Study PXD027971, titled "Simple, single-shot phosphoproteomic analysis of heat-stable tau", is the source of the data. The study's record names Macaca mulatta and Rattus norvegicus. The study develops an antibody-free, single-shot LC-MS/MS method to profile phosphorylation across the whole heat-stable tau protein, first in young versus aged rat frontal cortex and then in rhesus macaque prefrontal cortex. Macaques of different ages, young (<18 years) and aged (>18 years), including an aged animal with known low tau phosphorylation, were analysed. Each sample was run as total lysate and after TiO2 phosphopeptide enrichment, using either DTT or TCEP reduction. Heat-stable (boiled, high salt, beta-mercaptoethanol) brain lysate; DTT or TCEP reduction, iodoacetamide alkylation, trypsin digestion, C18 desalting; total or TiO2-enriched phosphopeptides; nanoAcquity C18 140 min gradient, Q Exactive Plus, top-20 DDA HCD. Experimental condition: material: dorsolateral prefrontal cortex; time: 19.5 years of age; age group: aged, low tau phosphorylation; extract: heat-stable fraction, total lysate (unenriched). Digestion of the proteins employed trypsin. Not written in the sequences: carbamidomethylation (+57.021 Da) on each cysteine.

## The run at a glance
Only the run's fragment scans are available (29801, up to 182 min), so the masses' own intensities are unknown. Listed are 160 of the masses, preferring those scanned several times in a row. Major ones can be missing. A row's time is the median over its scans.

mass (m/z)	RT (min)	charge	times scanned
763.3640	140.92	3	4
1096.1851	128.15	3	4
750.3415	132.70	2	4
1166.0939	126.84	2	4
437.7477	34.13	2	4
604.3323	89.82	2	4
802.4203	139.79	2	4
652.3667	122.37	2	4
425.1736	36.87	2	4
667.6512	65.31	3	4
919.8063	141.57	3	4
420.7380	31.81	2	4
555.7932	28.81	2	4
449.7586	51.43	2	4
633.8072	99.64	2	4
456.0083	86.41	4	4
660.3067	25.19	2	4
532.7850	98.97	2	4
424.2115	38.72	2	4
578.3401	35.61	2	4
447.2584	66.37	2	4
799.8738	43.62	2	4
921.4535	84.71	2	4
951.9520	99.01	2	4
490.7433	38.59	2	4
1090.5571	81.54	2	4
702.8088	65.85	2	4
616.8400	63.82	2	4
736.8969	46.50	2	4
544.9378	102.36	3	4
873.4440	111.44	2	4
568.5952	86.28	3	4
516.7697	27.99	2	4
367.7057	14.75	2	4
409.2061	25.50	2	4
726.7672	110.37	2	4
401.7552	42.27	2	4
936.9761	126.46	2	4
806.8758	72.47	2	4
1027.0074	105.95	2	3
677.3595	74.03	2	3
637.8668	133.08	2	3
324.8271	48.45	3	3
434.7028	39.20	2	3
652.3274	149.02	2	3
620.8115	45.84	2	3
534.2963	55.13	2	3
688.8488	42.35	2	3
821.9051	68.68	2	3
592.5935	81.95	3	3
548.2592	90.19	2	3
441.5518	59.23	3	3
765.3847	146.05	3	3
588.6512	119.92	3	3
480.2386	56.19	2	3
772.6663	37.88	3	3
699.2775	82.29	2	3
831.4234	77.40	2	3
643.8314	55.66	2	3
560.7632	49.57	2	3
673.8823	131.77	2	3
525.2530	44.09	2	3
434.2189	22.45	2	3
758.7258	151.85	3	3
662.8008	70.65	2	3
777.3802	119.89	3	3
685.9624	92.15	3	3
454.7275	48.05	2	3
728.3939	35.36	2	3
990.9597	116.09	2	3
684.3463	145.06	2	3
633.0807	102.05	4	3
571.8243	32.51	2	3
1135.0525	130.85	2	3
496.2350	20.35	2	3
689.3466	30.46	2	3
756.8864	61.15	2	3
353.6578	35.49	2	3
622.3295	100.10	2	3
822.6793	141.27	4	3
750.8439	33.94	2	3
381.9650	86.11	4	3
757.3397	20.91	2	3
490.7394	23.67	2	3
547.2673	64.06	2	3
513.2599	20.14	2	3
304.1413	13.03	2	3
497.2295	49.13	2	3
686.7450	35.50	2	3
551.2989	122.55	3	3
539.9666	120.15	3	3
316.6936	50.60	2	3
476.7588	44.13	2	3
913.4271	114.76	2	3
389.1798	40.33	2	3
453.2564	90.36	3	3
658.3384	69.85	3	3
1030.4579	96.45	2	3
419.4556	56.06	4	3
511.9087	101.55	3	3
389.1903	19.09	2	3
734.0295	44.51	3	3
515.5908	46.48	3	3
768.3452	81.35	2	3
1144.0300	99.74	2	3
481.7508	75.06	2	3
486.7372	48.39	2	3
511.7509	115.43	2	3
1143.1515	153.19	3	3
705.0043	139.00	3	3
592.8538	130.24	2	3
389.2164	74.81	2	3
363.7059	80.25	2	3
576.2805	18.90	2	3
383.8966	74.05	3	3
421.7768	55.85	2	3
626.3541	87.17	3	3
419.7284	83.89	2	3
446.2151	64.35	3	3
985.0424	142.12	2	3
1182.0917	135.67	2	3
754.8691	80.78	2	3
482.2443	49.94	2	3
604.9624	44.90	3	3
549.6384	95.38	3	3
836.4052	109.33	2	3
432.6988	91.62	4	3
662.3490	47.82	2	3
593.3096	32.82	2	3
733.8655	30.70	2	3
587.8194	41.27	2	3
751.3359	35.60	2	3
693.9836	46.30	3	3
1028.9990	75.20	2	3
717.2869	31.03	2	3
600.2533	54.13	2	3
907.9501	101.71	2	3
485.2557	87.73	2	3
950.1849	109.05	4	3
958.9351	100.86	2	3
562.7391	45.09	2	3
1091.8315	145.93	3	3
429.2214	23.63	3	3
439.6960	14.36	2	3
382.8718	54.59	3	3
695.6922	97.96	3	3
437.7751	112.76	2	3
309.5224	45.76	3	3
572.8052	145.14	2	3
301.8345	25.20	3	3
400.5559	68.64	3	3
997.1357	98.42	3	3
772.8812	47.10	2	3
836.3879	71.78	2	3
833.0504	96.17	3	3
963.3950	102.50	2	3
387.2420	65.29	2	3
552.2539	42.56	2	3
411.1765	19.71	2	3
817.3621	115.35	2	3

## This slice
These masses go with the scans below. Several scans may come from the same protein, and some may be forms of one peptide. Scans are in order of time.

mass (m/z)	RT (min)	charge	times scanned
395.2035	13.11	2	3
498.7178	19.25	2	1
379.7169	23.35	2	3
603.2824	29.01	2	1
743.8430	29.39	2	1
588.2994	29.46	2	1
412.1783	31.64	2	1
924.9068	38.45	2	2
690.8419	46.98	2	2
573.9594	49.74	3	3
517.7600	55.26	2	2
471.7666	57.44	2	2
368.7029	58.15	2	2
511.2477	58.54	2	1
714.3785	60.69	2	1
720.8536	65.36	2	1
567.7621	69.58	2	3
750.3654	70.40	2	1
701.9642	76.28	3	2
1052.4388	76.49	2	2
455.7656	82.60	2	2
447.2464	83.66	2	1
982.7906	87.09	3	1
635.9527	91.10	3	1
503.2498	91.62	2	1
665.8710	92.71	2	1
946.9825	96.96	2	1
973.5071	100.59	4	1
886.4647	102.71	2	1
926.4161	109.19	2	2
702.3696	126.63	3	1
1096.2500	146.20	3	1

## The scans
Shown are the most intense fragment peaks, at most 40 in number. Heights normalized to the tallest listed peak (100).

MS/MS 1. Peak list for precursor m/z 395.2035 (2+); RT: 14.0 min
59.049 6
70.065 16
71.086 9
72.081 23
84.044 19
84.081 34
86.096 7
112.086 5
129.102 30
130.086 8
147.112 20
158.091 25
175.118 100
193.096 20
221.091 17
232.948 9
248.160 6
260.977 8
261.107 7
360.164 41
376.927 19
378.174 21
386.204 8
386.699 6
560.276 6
First choice: unidentified

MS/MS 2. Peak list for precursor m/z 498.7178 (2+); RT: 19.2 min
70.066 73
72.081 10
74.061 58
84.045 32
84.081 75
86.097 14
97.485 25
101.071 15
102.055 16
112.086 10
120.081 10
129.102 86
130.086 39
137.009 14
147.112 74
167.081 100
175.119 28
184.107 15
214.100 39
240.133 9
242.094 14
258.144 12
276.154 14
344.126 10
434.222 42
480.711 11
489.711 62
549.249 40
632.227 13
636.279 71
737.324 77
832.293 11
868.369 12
First choice: QMTSDSAEK (confidence 99%)
What each peak is: 147.112: y1 +K; 276.154: y2 +E; 434.222: y4 +SA; 549.249: y5 +D; 636.279: y6 +S; 737.324: y7 +T; 868.369: y8 +M; 129.102: y1-H2O; 130.086: y1-NH3; 258.144: y2-H2O; 242.094: b2-H2O; 344.126: b3-NH3; 632.227: b6-H2O; 101.071: a1; 489.711: parent-H2O++; 74.061: imm T; 84.045: imm E-H2O; 84.081: imm K-NH3; 102.055: imm E

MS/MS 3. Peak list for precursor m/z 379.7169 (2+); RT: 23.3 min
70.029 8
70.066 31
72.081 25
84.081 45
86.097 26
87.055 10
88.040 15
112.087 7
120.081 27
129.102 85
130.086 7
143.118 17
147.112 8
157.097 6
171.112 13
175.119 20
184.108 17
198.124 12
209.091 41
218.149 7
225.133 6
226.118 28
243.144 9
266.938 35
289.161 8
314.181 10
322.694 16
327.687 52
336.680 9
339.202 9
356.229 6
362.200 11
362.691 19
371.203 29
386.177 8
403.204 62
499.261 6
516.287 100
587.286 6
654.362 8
First choice: KAGVGGGGR (confidence 45%)
What each peak is: 175.119: y1 +R; 289.161: y3 +GG; 403.204: y5 +GG; 356.229: b4; 386.177: y5-NH3; 339.202: b4-NH3; 198.124: b5-H2O++; 371.203: parent-NH3++; 72.081: imm V; 84.081: imm K-NH3; 112.087: imm R-NH3

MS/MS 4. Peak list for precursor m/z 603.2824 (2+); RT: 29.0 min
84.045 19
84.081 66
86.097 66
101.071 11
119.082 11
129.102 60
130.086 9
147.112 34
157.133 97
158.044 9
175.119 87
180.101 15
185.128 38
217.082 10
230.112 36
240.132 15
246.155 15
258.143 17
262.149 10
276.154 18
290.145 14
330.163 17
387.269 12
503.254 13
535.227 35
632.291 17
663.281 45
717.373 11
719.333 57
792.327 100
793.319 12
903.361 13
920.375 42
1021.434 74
First choice: AITQEQCEAR (confidence 99%)
What each peak is: 175.119: y1 +R; 246.155: y2 +A; 535.227: y4 +CE; 663.281: y5 +Q; 792.327: y6 +E; 1021.434: y8 +TQ; 185.128: b2 +AI; 903.361: y7-NH3; 157.133: a2; 230.112: int TQ; 84.045: imm E-H2O; 86.097: imm L/I; 101.071: imm Q

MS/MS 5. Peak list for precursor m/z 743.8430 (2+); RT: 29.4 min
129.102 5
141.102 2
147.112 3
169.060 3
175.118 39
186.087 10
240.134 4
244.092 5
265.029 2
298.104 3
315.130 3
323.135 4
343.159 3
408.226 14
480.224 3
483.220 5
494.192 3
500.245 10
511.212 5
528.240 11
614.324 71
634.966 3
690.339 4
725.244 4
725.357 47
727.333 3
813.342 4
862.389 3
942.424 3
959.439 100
First choice: GQENVPGDSQQEAK (confidence 90%)
What each peak is: 147.112: y1 +K; 690.339: y6; 862.389: y8 +GD; 959.439: y9 +P; 480.224: y9++; 186.087: b2 +GQ; 315.130: b3 +E; 528.240: b5 +NV; 129.102: y1-H2O; 169.060: b2-NH3; 298.104: b3-NH3; 511.212: b5-NH3; 500.245: a5; 343.159: int ENV

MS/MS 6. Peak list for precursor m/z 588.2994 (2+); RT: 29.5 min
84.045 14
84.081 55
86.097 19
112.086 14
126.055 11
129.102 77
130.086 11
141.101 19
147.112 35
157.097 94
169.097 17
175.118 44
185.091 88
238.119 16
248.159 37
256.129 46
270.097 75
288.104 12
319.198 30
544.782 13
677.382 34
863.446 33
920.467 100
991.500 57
First choice: SPAGGESATVATK (confidence 99%)
What each peak is: 147.112: y1 +K; 248.159: y2 +T; 319.198: y3 +A; 677.382: y7; 863.446: y9 +GE; 920.467: y10 +G; 991.500: y11 +A; 544.782: y12++ +P; 185.091: b2 +SP; 256.129: b3 +A; 129.102: y1-H2O; 130.086: y1-NH3; 238.119: b3-H2O; 157.097: a2; 141.101: int PA-CO; 169.097: int PA; 84.045: imm E-H2O; 84.081: imm K-NH3

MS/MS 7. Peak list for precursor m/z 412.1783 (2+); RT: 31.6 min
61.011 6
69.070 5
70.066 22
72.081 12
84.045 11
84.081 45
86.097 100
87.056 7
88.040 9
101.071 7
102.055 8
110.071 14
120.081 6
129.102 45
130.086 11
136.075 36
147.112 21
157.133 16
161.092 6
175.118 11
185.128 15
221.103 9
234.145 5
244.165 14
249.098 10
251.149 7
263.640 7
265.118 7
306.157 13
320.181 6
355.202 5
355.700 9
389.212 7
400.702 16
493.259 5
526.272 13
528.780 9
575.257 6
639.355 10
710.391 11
First choice: (pyro)-QHGPDMR (confidence 85%)
What each peak is: 175.118: y1 +R; 306.157: y2 +M; 575.257: y5 +GPD; 249.098: b2 +(pyro)-QH; 84.045: a1; 221.103: a2; 70.066: imm P; 88.040: imm D; 101.071: imm Q; 110.071: imm H

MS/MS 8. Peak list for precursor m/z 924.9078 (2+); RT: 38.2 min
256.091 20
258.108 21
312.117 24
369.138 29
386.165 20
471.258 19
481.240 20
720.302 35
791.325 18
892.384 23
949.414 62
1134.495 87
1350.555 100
First choice: QEAGISEGQGTAGEEEEK (confidence 90%)
What each peak is: 720.302: y6; 892.384: y8 +TA; 949.414: y9 +G; 1134.495: y11 +GQ; 1350.555: y13 +SE; 258.108: b2 +QE; 386.165: b4 +AG; 312.117: b3-NH3; 369.138: b4-NH3; 481.240: b5-H2O

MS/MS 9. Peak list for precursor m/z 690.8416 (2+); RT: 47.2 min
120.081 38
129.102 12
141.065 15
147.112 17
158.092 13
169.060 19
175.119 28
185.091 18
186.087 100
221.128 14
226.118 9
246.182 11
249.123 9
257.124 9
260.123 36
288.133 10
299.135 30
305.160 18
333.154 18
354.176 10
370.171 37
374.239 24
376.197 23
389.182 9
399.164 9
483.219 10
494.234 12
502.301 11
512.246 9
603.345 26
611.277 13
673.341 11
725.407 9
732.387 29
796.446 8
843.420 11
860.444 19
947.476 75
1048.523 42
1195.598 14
First choice: ANFTSQETQGAVK (confidence 99%)
What each peak is: 147.112: y1 +K; 246.182: y2 +V; 374.239: y4 +GA; 502.301: y5 +Q; 603.345: y6 +T; 732.387: y7 +E; 860.444: y8 +Q; 947.476: y9 +S; 1048.523: y10 +T; 1195.598: y11 +F; 186.087: b2 +AN; 333.154: b3 +F; 129.102: y1-H2O; 843.420: y8-NH3; 169.060: b2-NH3; 158.092: a2; 305.160: a3; 221.128: int FT-CO; 249.123: int FT; 257.124: int QGA; 120.081: imm F

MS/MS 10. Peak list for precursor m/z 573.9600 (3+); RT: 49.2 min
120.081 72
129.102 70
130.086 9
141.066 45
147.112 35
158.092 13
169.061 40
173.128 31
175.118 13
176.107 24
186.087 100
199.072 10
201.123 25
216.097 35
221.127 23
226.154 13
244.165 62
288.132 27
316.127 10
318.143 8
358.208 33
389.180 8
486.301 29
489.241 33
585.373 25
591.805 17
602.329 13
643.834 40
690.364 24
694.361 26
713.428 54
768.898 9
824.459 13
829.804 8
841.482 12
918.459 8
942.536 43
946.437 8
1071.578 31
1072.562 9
Against scan 9, this peptide measures about 339.19 Da heavier. Recurring here: scan 9's b2 and y1. Moved by the same mass: that scan's y2 to 585.373 (y5 here), y4 to 713.428 (y7 here), y5 to 841.482 (y8 here), y6 to 942.536 (y9 here), y7 to 1071.578 (y10 here).
First choice: ANFTSQETQGAVKNPK (confidence 99%)
What each peak is: 147.112: y1 +K; 244.165: y2 +P; 358.208: y3 +N; 486.301: y4 +K; 585.373: y5 +V; 713.428: y7 +GA; 841.482: y8 +Q; 942.536: y9 +T; 1071.578: y10 +E; 643.834: y12++ +SQ; 694.361: y13++ +T; 186.087: b2 +AN; 129.102: y1-H2O; 130.086: y1-NH3; 226.154: y2-H2O; 824.459: y8-NH3; 591.805: y11-NH3++; 169.061: b2-NH3; 316.127: b3-NH3; 158.092: a2; 216.097: int SQ; 120.081: imm F

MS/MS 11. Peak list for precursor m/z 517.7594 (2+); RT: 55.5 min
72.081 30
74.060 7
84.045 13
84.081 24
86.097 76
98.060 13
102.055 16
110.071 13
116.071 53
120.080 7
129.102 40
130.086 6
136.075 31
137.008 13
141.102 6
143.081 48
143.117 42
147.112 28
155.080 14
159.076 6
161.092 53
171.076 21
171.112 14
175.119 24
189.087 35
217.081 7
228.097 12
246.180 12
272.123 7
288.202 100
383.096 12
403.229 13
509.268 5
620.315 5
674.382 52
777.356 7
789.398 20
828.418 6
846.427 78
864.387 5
First choice: STGDGTLDIR (confidence 99%)
What each peak is: 175.119: y1 +R; 288.202: y2 +I; 403.229: y3 +D; 674.382: y6 +GTL; 846.427: y8 +GD; 189.087: b2 +ST; 828.418: y8-H2O; 171.076: b2-H2O; 228.097: b3-H2O; 161.092: a2; 159.076: int TG; 74.060: imm T; 86.097: imm L/I

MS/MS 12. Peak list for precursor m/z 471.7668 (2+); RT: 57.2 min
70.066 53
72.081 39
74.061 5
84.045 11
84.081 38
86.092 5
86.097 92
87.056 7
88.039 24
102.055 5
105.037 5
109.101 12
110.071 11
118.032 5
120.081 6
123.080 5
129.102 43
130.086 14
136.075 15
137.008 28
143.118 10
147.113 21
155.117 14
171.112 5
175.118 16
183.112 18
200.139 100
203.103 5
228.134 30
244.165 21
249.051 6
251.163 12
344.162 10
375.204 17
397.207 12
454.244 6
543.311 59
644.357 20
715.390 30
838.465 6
First choice: unidentified

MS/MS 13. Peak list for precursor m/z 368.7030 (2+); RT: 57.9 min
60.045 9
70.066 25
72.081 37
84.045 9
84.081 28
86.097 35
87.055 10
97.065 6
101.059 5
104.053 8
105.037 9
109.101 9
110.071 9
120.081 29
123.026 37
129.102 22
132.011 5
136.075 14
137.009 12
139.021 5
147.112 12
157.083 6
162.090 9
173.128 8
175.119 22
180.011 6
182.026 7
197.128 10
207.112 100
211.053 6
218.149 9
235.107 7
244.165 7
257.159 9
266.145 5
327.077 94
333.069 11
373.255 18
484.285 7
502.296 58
First choice: SFNGAIK (confidence 45%)
What each peak is: 147.112: y1 +K; 502.296: y5; 235.107: b2 +SF; 129.102: y1-H2O; 60.045: a1; 207.112: a2; 84.081: imm K-NH3; 86.097: imm L/I; 87.055: imm N; 120.081: imm F

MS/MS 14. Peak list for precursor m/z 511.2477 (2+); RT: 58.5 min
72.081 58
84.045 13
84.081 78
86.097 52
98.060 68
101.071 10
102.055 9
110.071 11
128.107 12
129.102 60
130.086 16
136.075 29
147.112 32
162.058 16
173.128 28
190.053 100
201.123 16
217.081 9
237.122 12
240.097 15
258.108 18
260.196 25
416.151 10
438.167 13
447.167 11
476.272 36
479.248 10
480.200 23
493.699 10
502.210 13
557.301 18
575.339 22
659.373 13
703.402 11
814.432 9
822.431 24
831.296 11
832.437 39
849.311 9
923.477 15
First choice: (ac)-M(ox)EQVSELK (confidence 99%)
What each peak is: 147.112: y1 +K; 260.196: y2 +L; 476.272: y4 +SE; 575.339: y5 +V; 703.402: y6 +Q; 832.437: y7 +E; 190.053: b1 +(ac)-M(ox); 129.102: y1-H2O; 130.086: y1-NH3; 814.432: y7-H2O; 162.058: a1; 479.248: parent-CH4SO++; 217.081: int SE; 240.097: int EQ-H2O; 258.108: int EQ; 72.081: imm V; 84.045: imm E-H2O; 84.081: imm K-NH3; 86.097: imm L/I; 101.071: imm Q; 102.055: imm E

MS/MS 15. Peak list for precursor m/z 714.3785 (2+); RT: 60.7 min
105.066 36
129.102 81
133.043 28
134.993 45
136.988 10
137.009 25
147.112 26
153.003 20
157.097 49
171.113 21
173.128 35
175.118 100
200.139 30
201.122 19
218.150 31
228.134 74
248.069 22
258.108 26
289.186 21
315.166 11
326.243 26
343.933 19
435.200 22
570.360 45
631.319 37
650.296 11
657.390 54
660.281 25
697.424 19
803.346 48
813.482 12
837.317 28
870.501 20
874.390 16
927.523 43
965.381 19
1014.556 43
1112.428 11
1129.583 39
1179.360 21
First choice: GVAADSGGGVSPALAAK (confidence 99%)
What each peak is: 147.112: y1 +K; 218.150: y2 +A; 289.186: y3 +A; 570.360: y6 +PAL; 657.390: y7 +S; 813.482: y9 +GV; 870.501: y10 +G; 927.523: y11 +G; 1014.556: y12 +S; 1129.583: y13 +D; 157.097: b2 +GV; 228.134: b3 +A; 201.122: y2-NH3; 129.102: a2; 200.139: a3; 171.113: int VA; 258.108: int AAD

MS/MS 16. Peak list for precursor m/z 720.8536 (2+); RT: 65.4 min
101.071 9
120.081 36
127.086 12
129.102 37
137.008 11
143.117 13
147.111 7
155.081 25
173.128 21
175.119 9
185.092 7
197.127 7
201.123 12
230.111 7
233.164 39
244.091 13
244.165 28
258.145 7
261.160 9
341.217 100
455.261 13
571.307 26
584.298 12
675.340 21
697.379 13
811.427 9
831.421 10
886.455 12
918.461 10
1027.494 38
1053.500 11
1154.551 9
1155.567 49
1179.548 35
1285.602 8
First choice: DGIGASENLENPPK (confidence 99%)
What each peak is: 147.111: y1 +K; 244.165: y2 +P; 341.217: y3 +P; 455.261: y4 +N; 584.298: y5 +E; 697.379: y6 +L; 811.427: y7 +N; 1027.494: y9 +SE; 1155.567: y11 +GA; 129.102: y1-H2O; 1179.548: b12-H2O; 258.145: a3; 244.091: int EN

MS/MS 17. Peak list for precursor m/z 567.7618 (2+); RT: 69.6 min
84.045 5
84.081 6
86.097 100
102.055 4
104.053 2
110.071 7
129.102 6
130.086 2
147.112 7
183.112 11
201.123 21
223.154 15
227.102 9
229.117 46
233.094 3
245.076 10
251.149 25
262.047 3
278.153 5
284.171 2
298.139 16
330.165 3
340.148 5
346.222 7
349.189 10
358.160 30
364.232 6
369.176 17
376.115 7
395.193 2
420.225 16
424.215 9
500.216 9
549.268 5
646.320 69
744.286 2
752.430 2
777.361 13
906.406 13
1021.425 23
First choice: IDEMPEAAMK (confidence 99%)
What each peak is: 147.112: y1 +K; 278.153: y2 +M; 349.189: y3 +A; 420.225: y4 +A; 549.268: y5 +E; 646.320: y6 +P; 777.361: y7 +M; 906.406: y8 +E; 1021.425: y9 +D; 229.117: b2 +ID; 358.160: b3 +E; 129.102: y1-H2O; 130.086: y1-NH3; 340.148: b3-H2O; 201.123: a2; 330.165: a3; 227.102: int PE; 245.076: int DE; 298.139: int PEA; 369.176: int PEAA; 376.115: int DEM; 500.216: int PEAAM; 84.045: imm E-H2O; 84.081: imm K-NH3; 86.097: imm L/I; 102.055: imm E; 104.053: imm M

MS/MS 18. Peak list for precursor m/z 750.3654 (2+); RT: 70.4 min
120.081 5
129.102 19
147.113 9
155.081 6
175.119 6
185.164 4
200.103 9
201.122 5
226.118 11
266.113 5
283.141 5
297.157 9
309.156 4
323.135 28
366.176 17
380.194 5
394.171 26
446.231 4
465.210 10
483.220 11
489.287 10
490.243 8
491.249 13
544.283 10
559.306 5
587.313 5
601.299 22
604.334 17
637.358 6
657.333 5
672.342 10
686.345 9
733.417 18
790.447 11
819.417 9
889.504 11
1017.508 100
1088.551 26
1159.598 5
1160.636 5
First choice: EGPGAAPTFAGPGSGAR (confidence 99%)
What each peak is: 175.119: y1 +R; 544.283: y6; 601.299: y7 +G; 672.342: y8 +A; 819.417: y9 +F; 1017.508: y11 +PT; 1088.551: y12 +A; 1159.598: y13 +A; 657.333: y15++ +PG; 483.220: b6; 266.113: b3-H2O; 323.135: b4-H2O; 394.171: b5-H2O; 465.210: b6-H2O; 155.081: int GP; 200.103: int GAA; 226.118: int PGA; 283.141: int GPGA; 297.157: int PGAA; 120.081: imm F

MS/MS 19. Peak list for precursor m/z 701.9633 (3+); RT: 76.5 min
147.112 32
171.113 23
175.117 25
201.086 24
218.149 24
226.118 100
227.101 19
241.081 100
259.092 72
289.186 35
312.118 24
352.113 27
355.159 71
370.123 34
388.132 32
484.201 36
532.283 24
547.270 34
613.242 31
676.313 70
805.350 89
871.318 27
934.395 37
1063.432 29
First choice: GLPQEEEEEEEEEEEAAK (confidence 99%)
What each peak is: 147.112: y1 +K; 218.149: y2 +A; 289.186: y3 +A; 547.270: y5 +EE; 676.313: y6 +E; 805.350: y7 +E; 934.395: y8 +E; 1063.432: y9 +E; 171.113: b2 +GL; 355.159: int PQE; 370.123: int EEE-H2O; 388.132: int EEE; 484.201: int PQEE; 613.242: int PQEEE

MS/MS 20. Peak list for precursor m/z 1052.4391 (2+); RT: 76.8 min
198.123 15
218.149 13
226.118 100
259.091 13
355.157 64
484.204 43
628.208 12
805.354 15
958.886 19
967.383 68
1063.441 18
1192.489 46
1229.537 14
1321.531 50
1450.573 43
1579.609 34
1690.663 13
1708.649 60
Same neutral mass as scan 19, in a different charge state and at about the same time. Recurring here: that scan's y2, y7 and y9.
First choice: GLPQEEEEEEEEEEEAAK (confidence 99%)
What each peak is: 218.149: y2 +AK; 805.354: y7; 1063.441: y9 +EE; 1192.489: y10 +E; 1321.531: y11 +E; 1450.573: y12 +E; 1579.609: y13 +E; 1708.649: y14 +E; 967.383: y16++ +PQ; 1690.663: y14-H2O; 198.123: int PQ-CO; 226.118: int PQ; 259.091: int EE; 484.204: int PQEE

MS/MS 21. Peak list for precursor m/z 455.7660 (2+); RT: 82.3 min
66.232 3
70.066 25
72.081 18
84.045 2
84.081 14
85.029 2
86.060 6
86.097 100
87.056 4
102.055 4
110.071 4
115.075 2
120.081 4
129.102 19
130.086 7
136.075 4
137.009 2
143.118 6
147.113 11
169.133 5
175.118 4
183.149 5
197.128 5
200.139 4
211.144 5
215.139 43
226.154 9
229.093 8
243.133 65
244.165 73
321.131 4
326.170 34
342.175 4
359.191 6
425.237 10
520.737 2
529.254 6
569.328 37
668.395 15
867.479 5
First choice: unknown

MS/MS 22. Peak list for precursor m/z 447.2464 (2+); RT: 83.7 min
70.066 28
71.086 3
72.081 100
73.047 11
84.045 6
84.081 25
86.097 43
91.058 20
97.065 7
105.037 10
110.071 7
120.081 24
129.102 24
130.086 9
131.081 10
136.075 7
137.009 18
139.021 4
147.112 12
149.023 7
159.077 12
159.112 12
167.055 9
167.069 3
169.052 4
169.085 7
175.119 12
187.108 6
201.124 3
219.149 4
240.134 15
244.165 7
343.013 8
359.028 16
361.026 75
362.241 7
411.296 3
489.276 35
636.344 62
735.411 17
First choice: ASVFSNLR (confidence 99%)
What each peak is: 175.119: y1 +R; 489.276: y4 +SNL; 636.344: y5 +F; 735.411: y6 +V; 159.077: b2 +AS; 240.134: b3-H2O; 131.081: a2; 159.112: int SV-CO; 187.108: int SV; 72.081: imm V; 86.097: imm L/I; 120.081: imm F

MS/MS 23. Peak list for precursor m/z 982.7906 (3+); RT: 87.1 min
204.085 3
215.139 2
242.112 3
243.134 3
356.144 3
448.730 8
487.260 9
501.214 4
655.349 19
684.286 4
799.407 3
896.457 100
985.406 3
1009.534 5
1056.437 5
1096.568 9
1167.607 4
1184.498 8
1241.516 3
First choice: LEEEPEEEAQGPDSPAAASLPGSPAPSQR (confidence 90%)
What each peak is: 487.260: y4; 655.349: y6 +PA; 799.407: y8 +GS; 896.457: y9 +P; 448.730: y9++; 1009.534: y10 +L; 1096.568: y11 +S; 1167.607: y12 +A; 243.134: b2 +LE; 501.214: b4 +EE; 985.406: b8; 1056.437: b9 +A; 1184.498: b10 +Q; 1241.516: b11 +G; 215.139: a2; 242.112: int PGS; 356.144: int EEP; 684.286: int PEEEAQ

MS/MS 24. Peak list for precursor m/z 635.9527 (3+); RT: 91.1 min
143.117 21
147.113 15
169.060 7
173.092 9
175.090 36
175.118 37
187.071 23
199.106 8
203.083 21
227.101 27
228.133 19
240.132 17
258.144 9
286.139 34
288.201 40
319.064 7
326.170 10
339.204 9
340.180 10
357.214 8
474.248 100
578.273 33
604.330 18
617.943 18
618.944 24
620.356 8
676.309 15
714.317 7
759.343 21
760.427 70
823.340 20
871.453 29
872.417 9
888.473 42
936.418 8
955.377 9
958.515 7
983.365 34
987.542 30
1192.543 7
First choice: AMADPEVQQIM(ox)SDPAMR (confidence 99%)
What each peak is: 175.118: y1 +R; 474.248: y4 +PAM; 676.309: y6 +SD; 823.340: y7 +M(ox); 936.418: y8 +I; 1192.543: y10 +QQ; 759.343: y13++ +PEV; 203.083: b2 +AM; 714.317: b7; 286.139: y5-H2O++; 175.090: a2; 326.170: int PEV

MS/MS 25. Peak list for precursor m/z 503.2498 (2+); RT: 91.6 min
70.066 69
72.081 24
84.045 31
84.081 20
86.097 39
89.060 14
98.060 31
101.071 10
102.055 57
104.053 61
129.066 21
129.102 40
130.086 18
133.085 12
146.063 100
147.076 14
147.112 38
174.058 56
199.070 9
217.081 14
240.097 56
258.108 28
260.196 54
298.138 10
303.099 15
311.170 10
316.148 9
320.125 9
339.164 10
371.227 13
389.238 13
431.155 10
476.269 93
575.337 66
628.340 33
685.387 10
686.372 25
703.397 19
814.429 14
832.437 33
Relative to scan 14, the neutral mass is about 16.00 Da lighter. Shared peaks include that scan's y1, y2, y4, y5, y6 and y7. Shifted by that mass: scan 14's b1 to 174.058.
First choice: (ac)-MEQVSELK (confidence 99%)
What each peak is: 147.112: y1 +K; 260.196: y2 +L; 389.238: y3 +E; 476.269: y4 +S; 575.337: y5 +V; 703.397: y6 +Q; 832.437: y7 +E; 174.058: b1 +(ac)-M; 303.099: b2 +E; 431.155: b3 +Q; 129.102: y1-H2O; 130.086: y1-NH3; 371.227: y3-H2O; 685.387: y6-H2O; 686.372: y6-NH3; 814.429: y7-H2O; 146.063: a1; 199.070: int SE-H2O; 217.081: int SE; 240.097: int EQ-H2O; 258.108: int EQ; 298.138: int VSE-H2O; 316.148: int VSE; 72.081: imm V; 84.045: imm E-H2O; 84.081: imm K-NH3; 86.097: imm L/I; 101.071: imm Q; 102.055: imm E; 104.053: imm M

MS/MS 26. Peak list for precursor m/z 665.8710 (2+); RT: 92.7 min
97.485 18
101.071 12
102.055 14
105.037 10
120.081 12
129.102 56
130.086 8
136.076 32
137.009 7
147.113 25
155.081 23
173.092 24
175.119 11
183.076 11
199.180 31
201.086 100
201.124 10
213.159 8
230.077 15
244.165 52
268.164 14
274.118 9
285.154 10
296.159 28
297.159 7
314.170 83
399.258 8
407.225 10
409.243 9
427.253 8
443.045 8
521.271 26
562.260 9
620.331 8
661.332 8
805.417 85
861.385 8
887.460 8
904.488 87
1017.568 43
First choice: EAIIVGQVNYPK (confidence 70%); or EALIVGQVNYPK (confidence 30%)
The I/L forms fit the peaks equally well.
What each peak is, assuming the first: 147.113: y1 +K; 244.165: y2 +P; 407.225: y3 +Y; 521.271: y4 +N; 620.331: y5 +V; 805.417: y7 +GQ; 904.488: y8 +V; 1017.568: y9 +I; 201.086: b2 +EA; 314.170: b3 +I; 427.253: b4 +I; 129.102: y1-H2O; 130.086: y1-NH3; 887.460: y8-NH3; 183.076: b2-H2O; 296.159: b3-H2O; 409.243: b4-H2O; 102.055: a1; 173.092: a2; 399.258: a4; 213.159: int IV; 285.154: int VGQ; 101.071: imm Q; 136.076: imm Y

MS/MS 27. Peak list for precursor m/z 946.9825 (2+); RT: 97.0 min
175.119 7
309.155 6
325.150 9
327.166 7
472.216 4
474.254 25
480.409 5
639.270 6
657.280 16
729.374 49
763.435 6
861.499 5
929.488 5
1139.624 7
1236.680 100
First choice: ADSGPTQPPLSLPSAPETK (confidence 90%)
What each peak is: 474.254: y4; 729.374: y7 +PSA; 929.488: y9 +SL; 1139.624: y11 +PL; 1236.680: y12 +P; 657.280: b7; 639.270: b7-H2O; 309.155: int PTQ-H2O; 327.166: int PTQ

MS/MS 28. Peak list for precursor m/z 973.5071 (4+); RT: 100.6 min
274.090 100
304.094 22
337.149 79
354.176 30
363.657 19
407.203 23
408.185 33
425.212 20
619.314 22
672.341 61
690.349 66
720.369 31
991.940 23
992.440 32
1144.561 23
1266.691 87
First choice: QPQAPPAPQQTPSTQAQGLPTQAQATPQHQQQLFLK via the M+1 peak (confidence 60%)
What each peak is: 1266.691: y10; 354.176: b3 +QPQ; 425.212: b4 +A; 619.314: b6 +PP; 690.349: b7 +A; 1144.561: b11; 337.149: b3-NH3; 407.203: b4-H2O; 408.185: b4-NH3; 672.341: b7-H2O

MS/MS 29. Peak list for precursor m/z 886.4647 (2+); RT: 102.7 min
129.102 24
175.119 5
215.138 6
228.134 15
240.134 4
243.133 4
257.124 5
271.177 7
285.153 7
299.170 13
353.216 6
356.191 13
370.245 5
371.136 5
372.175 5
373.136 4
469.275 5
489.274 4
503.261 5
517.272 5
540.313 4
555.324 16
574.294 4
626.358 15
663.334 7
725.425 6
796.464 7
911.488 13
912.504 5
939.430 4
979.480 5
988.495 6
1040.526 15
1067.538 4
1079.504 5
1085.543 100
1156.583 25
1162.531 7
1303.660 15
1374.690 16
First choice: LGGAVAFAPPEVSTEQAK (confidence 90%)
What each peak is: 663.334: y6; 988.495: y9 +PEV; 1085.543: y10 +P; 1156.583: y11 +A; 1303.660: y12 +F; 1374.690: y13 +A; 228.134: b3 +LGG; 299.170: b4 +A; 469.275: b6 +VA; 129.102: y1-H2O; 1067.538: y10-H2O; 271.177: a4; 285.153: int GGAV

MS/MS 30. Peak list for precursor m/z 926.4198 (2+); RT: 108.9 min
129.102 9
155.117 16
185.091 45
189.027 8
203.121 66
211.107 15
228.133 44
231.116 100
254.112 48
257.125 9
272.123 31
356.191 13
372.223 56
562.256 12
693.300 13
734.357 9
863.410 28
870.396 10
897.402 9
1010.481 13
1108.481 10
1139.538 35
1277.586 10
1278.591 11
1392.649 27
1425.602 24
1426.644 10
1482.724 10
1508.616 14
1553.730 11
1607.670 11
First choice: VQQATSENMGLMDNWK (confidence 90%)
What each peak is: 562.256: y4; 693.300: y5 +M; 863.410: y7 +GL; 1108.481: y9 +NM; 1425.602: y12 +TSE; 228.133: b2 +VQ; 356.191: b3 +Q; 129.102: y1-H2O; 1607.670: y14-NH3; 211.107: b2-NH3

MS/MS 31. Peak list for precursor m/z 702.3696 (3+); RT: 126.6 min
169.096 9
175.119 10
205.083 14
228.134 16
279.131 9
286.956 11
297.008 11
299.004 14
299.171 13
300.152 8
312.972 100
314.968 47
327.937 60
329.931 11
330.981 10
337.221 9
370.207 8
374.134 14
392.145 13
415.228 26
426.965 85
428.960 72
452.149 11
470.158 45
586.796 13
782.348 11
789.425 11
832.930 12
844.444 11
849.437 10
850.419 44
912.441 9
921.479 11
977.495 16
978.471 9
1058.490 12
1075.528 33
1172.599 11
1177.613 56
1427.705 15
First choice: AVQAAPPGLAGPPGAPVNMFSR (confidence 90%)
What each peak is: 175.119: y1 +R; 850.419: y7; 978.471: y9 +GA; 1075.528: y10 +P; 1172.599: y11 +P; 586.796: y11++; 832.930: y17++; 299.171: b3 +AVQ; 370.207: b4 +A; 1058.490: y10-NH3

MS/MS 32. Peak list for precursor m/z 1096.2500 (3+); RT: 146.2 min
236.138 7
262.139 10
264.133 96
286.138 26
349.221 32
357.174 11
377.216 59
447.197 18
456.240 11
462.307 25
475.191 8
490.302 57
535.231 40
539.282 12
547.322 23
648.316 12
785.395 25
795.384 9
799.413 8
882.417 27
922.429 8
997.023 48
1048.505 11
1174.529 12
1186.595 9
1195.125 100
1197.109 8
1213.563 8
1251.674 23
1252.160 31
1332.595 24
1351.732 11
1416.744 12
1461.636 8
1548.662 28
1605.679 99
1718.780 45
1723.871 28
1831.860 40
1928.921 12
First choice: ADVAVESLIPGLEPPVPQRLPSQTESVTSNR (confidence 60%)
What each peak is: 997.023: y18++; 1195.125: y22++; 1251.674: y23++ +I; 1351.732: y25++ +SL; 286.138: b3 +ADV; 357.174: b4 +A; 456.240: b5 +V; 785.395: b8 +ESL; 1186.595: y22-NH3++

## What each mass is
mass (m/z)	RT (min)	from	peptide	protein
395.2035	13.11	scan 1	not assigned	-
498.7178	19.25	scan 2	QMTSDSAEK	Brain enriched myelin associated protein 1 (G7N4H9)
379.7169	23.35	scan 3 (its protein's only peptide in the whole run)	KAGVGGGGR (only a guess)	Ptpn3, if the peptide is right (rests on one peptide)
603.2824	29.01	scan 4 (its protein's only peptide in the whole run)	AITQEQCEAR	GAA (rests on one peptide)
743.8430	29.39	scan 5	GQENVPGDSQQEAK	Brain enriched myelin associated protein 1 (G7N4H9)
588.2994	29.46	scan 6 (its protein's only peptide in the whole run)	SPAGGESATVATK	NAA30 (rests on one peptide)
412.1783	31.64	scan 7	(pyro)-QHGPDMR	a variant or close relative of ABLIM1
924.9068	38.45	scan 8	QEAGISEGQGTAGEEEEK	Density-regulated protein (G7N634)
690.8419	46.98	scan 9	ANFTSQETQGAVK	Brain enriched myelin associated protein 1 (G7N4H9)
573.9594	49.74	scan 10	ANFTSQETQGAVKNPK	Brain enriched myelin associated protein 1 (G7N4H9)
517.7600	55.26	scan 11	STGDGTLDIR	LRRFIP1
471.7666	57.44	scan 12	not assigned	-
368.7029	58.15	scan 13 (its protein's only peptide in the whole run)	SFNGAIK (only a guess)	Fignl1, if the peptide is right (rests on one peptide)
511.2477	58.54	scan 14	(ac)-M(ox)EQVSELK	a variant or close relative of STIP1
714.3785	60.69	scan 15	GVAADSGGGVSPALAAK	FMN2
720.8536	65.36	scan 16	DGIGASENLENPPK	SEC16A
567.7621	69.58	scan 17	IDEMPEAAMK	HDGF
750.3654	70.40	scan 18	EGPGAAPTFAGPGSGAR	MAGI2
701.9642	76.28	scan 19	GLPQEEEEEEEEEEEAAK	HDGF
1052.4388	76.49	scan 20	GLPQEEEEEEEEEEEAAK	HDGF
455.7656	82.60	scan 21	not assigned	-
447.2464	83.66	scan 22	ASVFSNLR	FMN2
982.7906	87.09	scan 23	LEEEPEEEAQGPDSPAAASLPGSPAPSQR	FMN2
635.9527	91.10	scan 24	AMADPEVQQIM(ox)SDPAMR	STIP1
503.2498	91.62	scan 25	(ac)-MEQVSELK	a variant or close relative of STIP1
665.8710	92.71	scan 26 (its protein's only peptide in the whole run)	EAIIVGQVNYPK (I or L uncertain)	MRTFA (rests on one peptide)
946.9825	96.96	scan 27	ADSGPTQPPLSLPSAPETK	SEC16A
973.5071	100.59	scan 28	QPQAPPAPQQTPSTQAQGLPTQAQATPQHQQQLFLK via the M+1 peak (uncertain)	AAK1, if the peptide is right
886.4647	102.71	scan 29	LGGAVAFAPPEVSTEQAK	AAK1
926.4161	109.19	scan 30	VQQATSENMGLMDNWK	CLIP2
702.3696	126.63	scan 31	AVQAAPPGLAGPPGAPVNMFSR	SEC16A
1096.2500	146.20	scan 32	ADVAVESLIPGLEPPVPQRLPSQTESVTSNR (uncertain)	AAK1, if the peptide is right

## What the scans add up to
- Scans 2, 5, 9 and 10: 4 peptides of Brain enriched myelin associated protein 1 (EGK_02280, G7N4H9). These scans cover residues 203-216, 371-386 and 480-488 of its 614 residues.
- Scans 14, 24 and 25: 2 peptides of Stress-induced-phosphoprotein 1 (STIP1, H9FP55) or of its close relatives.
- Scans 15, 22 and 23: 3 peptides of Formin-2 (FMN2, A0A5F7ZP55). These scans cover residues 215-222, 527-555 and 655-671 of its 1833 residues.
- Scans 16, 27 and 31: 3 peptides of Protein transport protein sec16 (SEC16A, F7DM84). These scans cover residues 784-797, 2079-2097 and 2171-2192 of its 2345 residues.
- Scans 17, 19 and 20: 2 peptides of Heparin binding growth factor (HDGF, H9EWD6). These scans cover residues 30-39 and 209-226 of its 240 residues.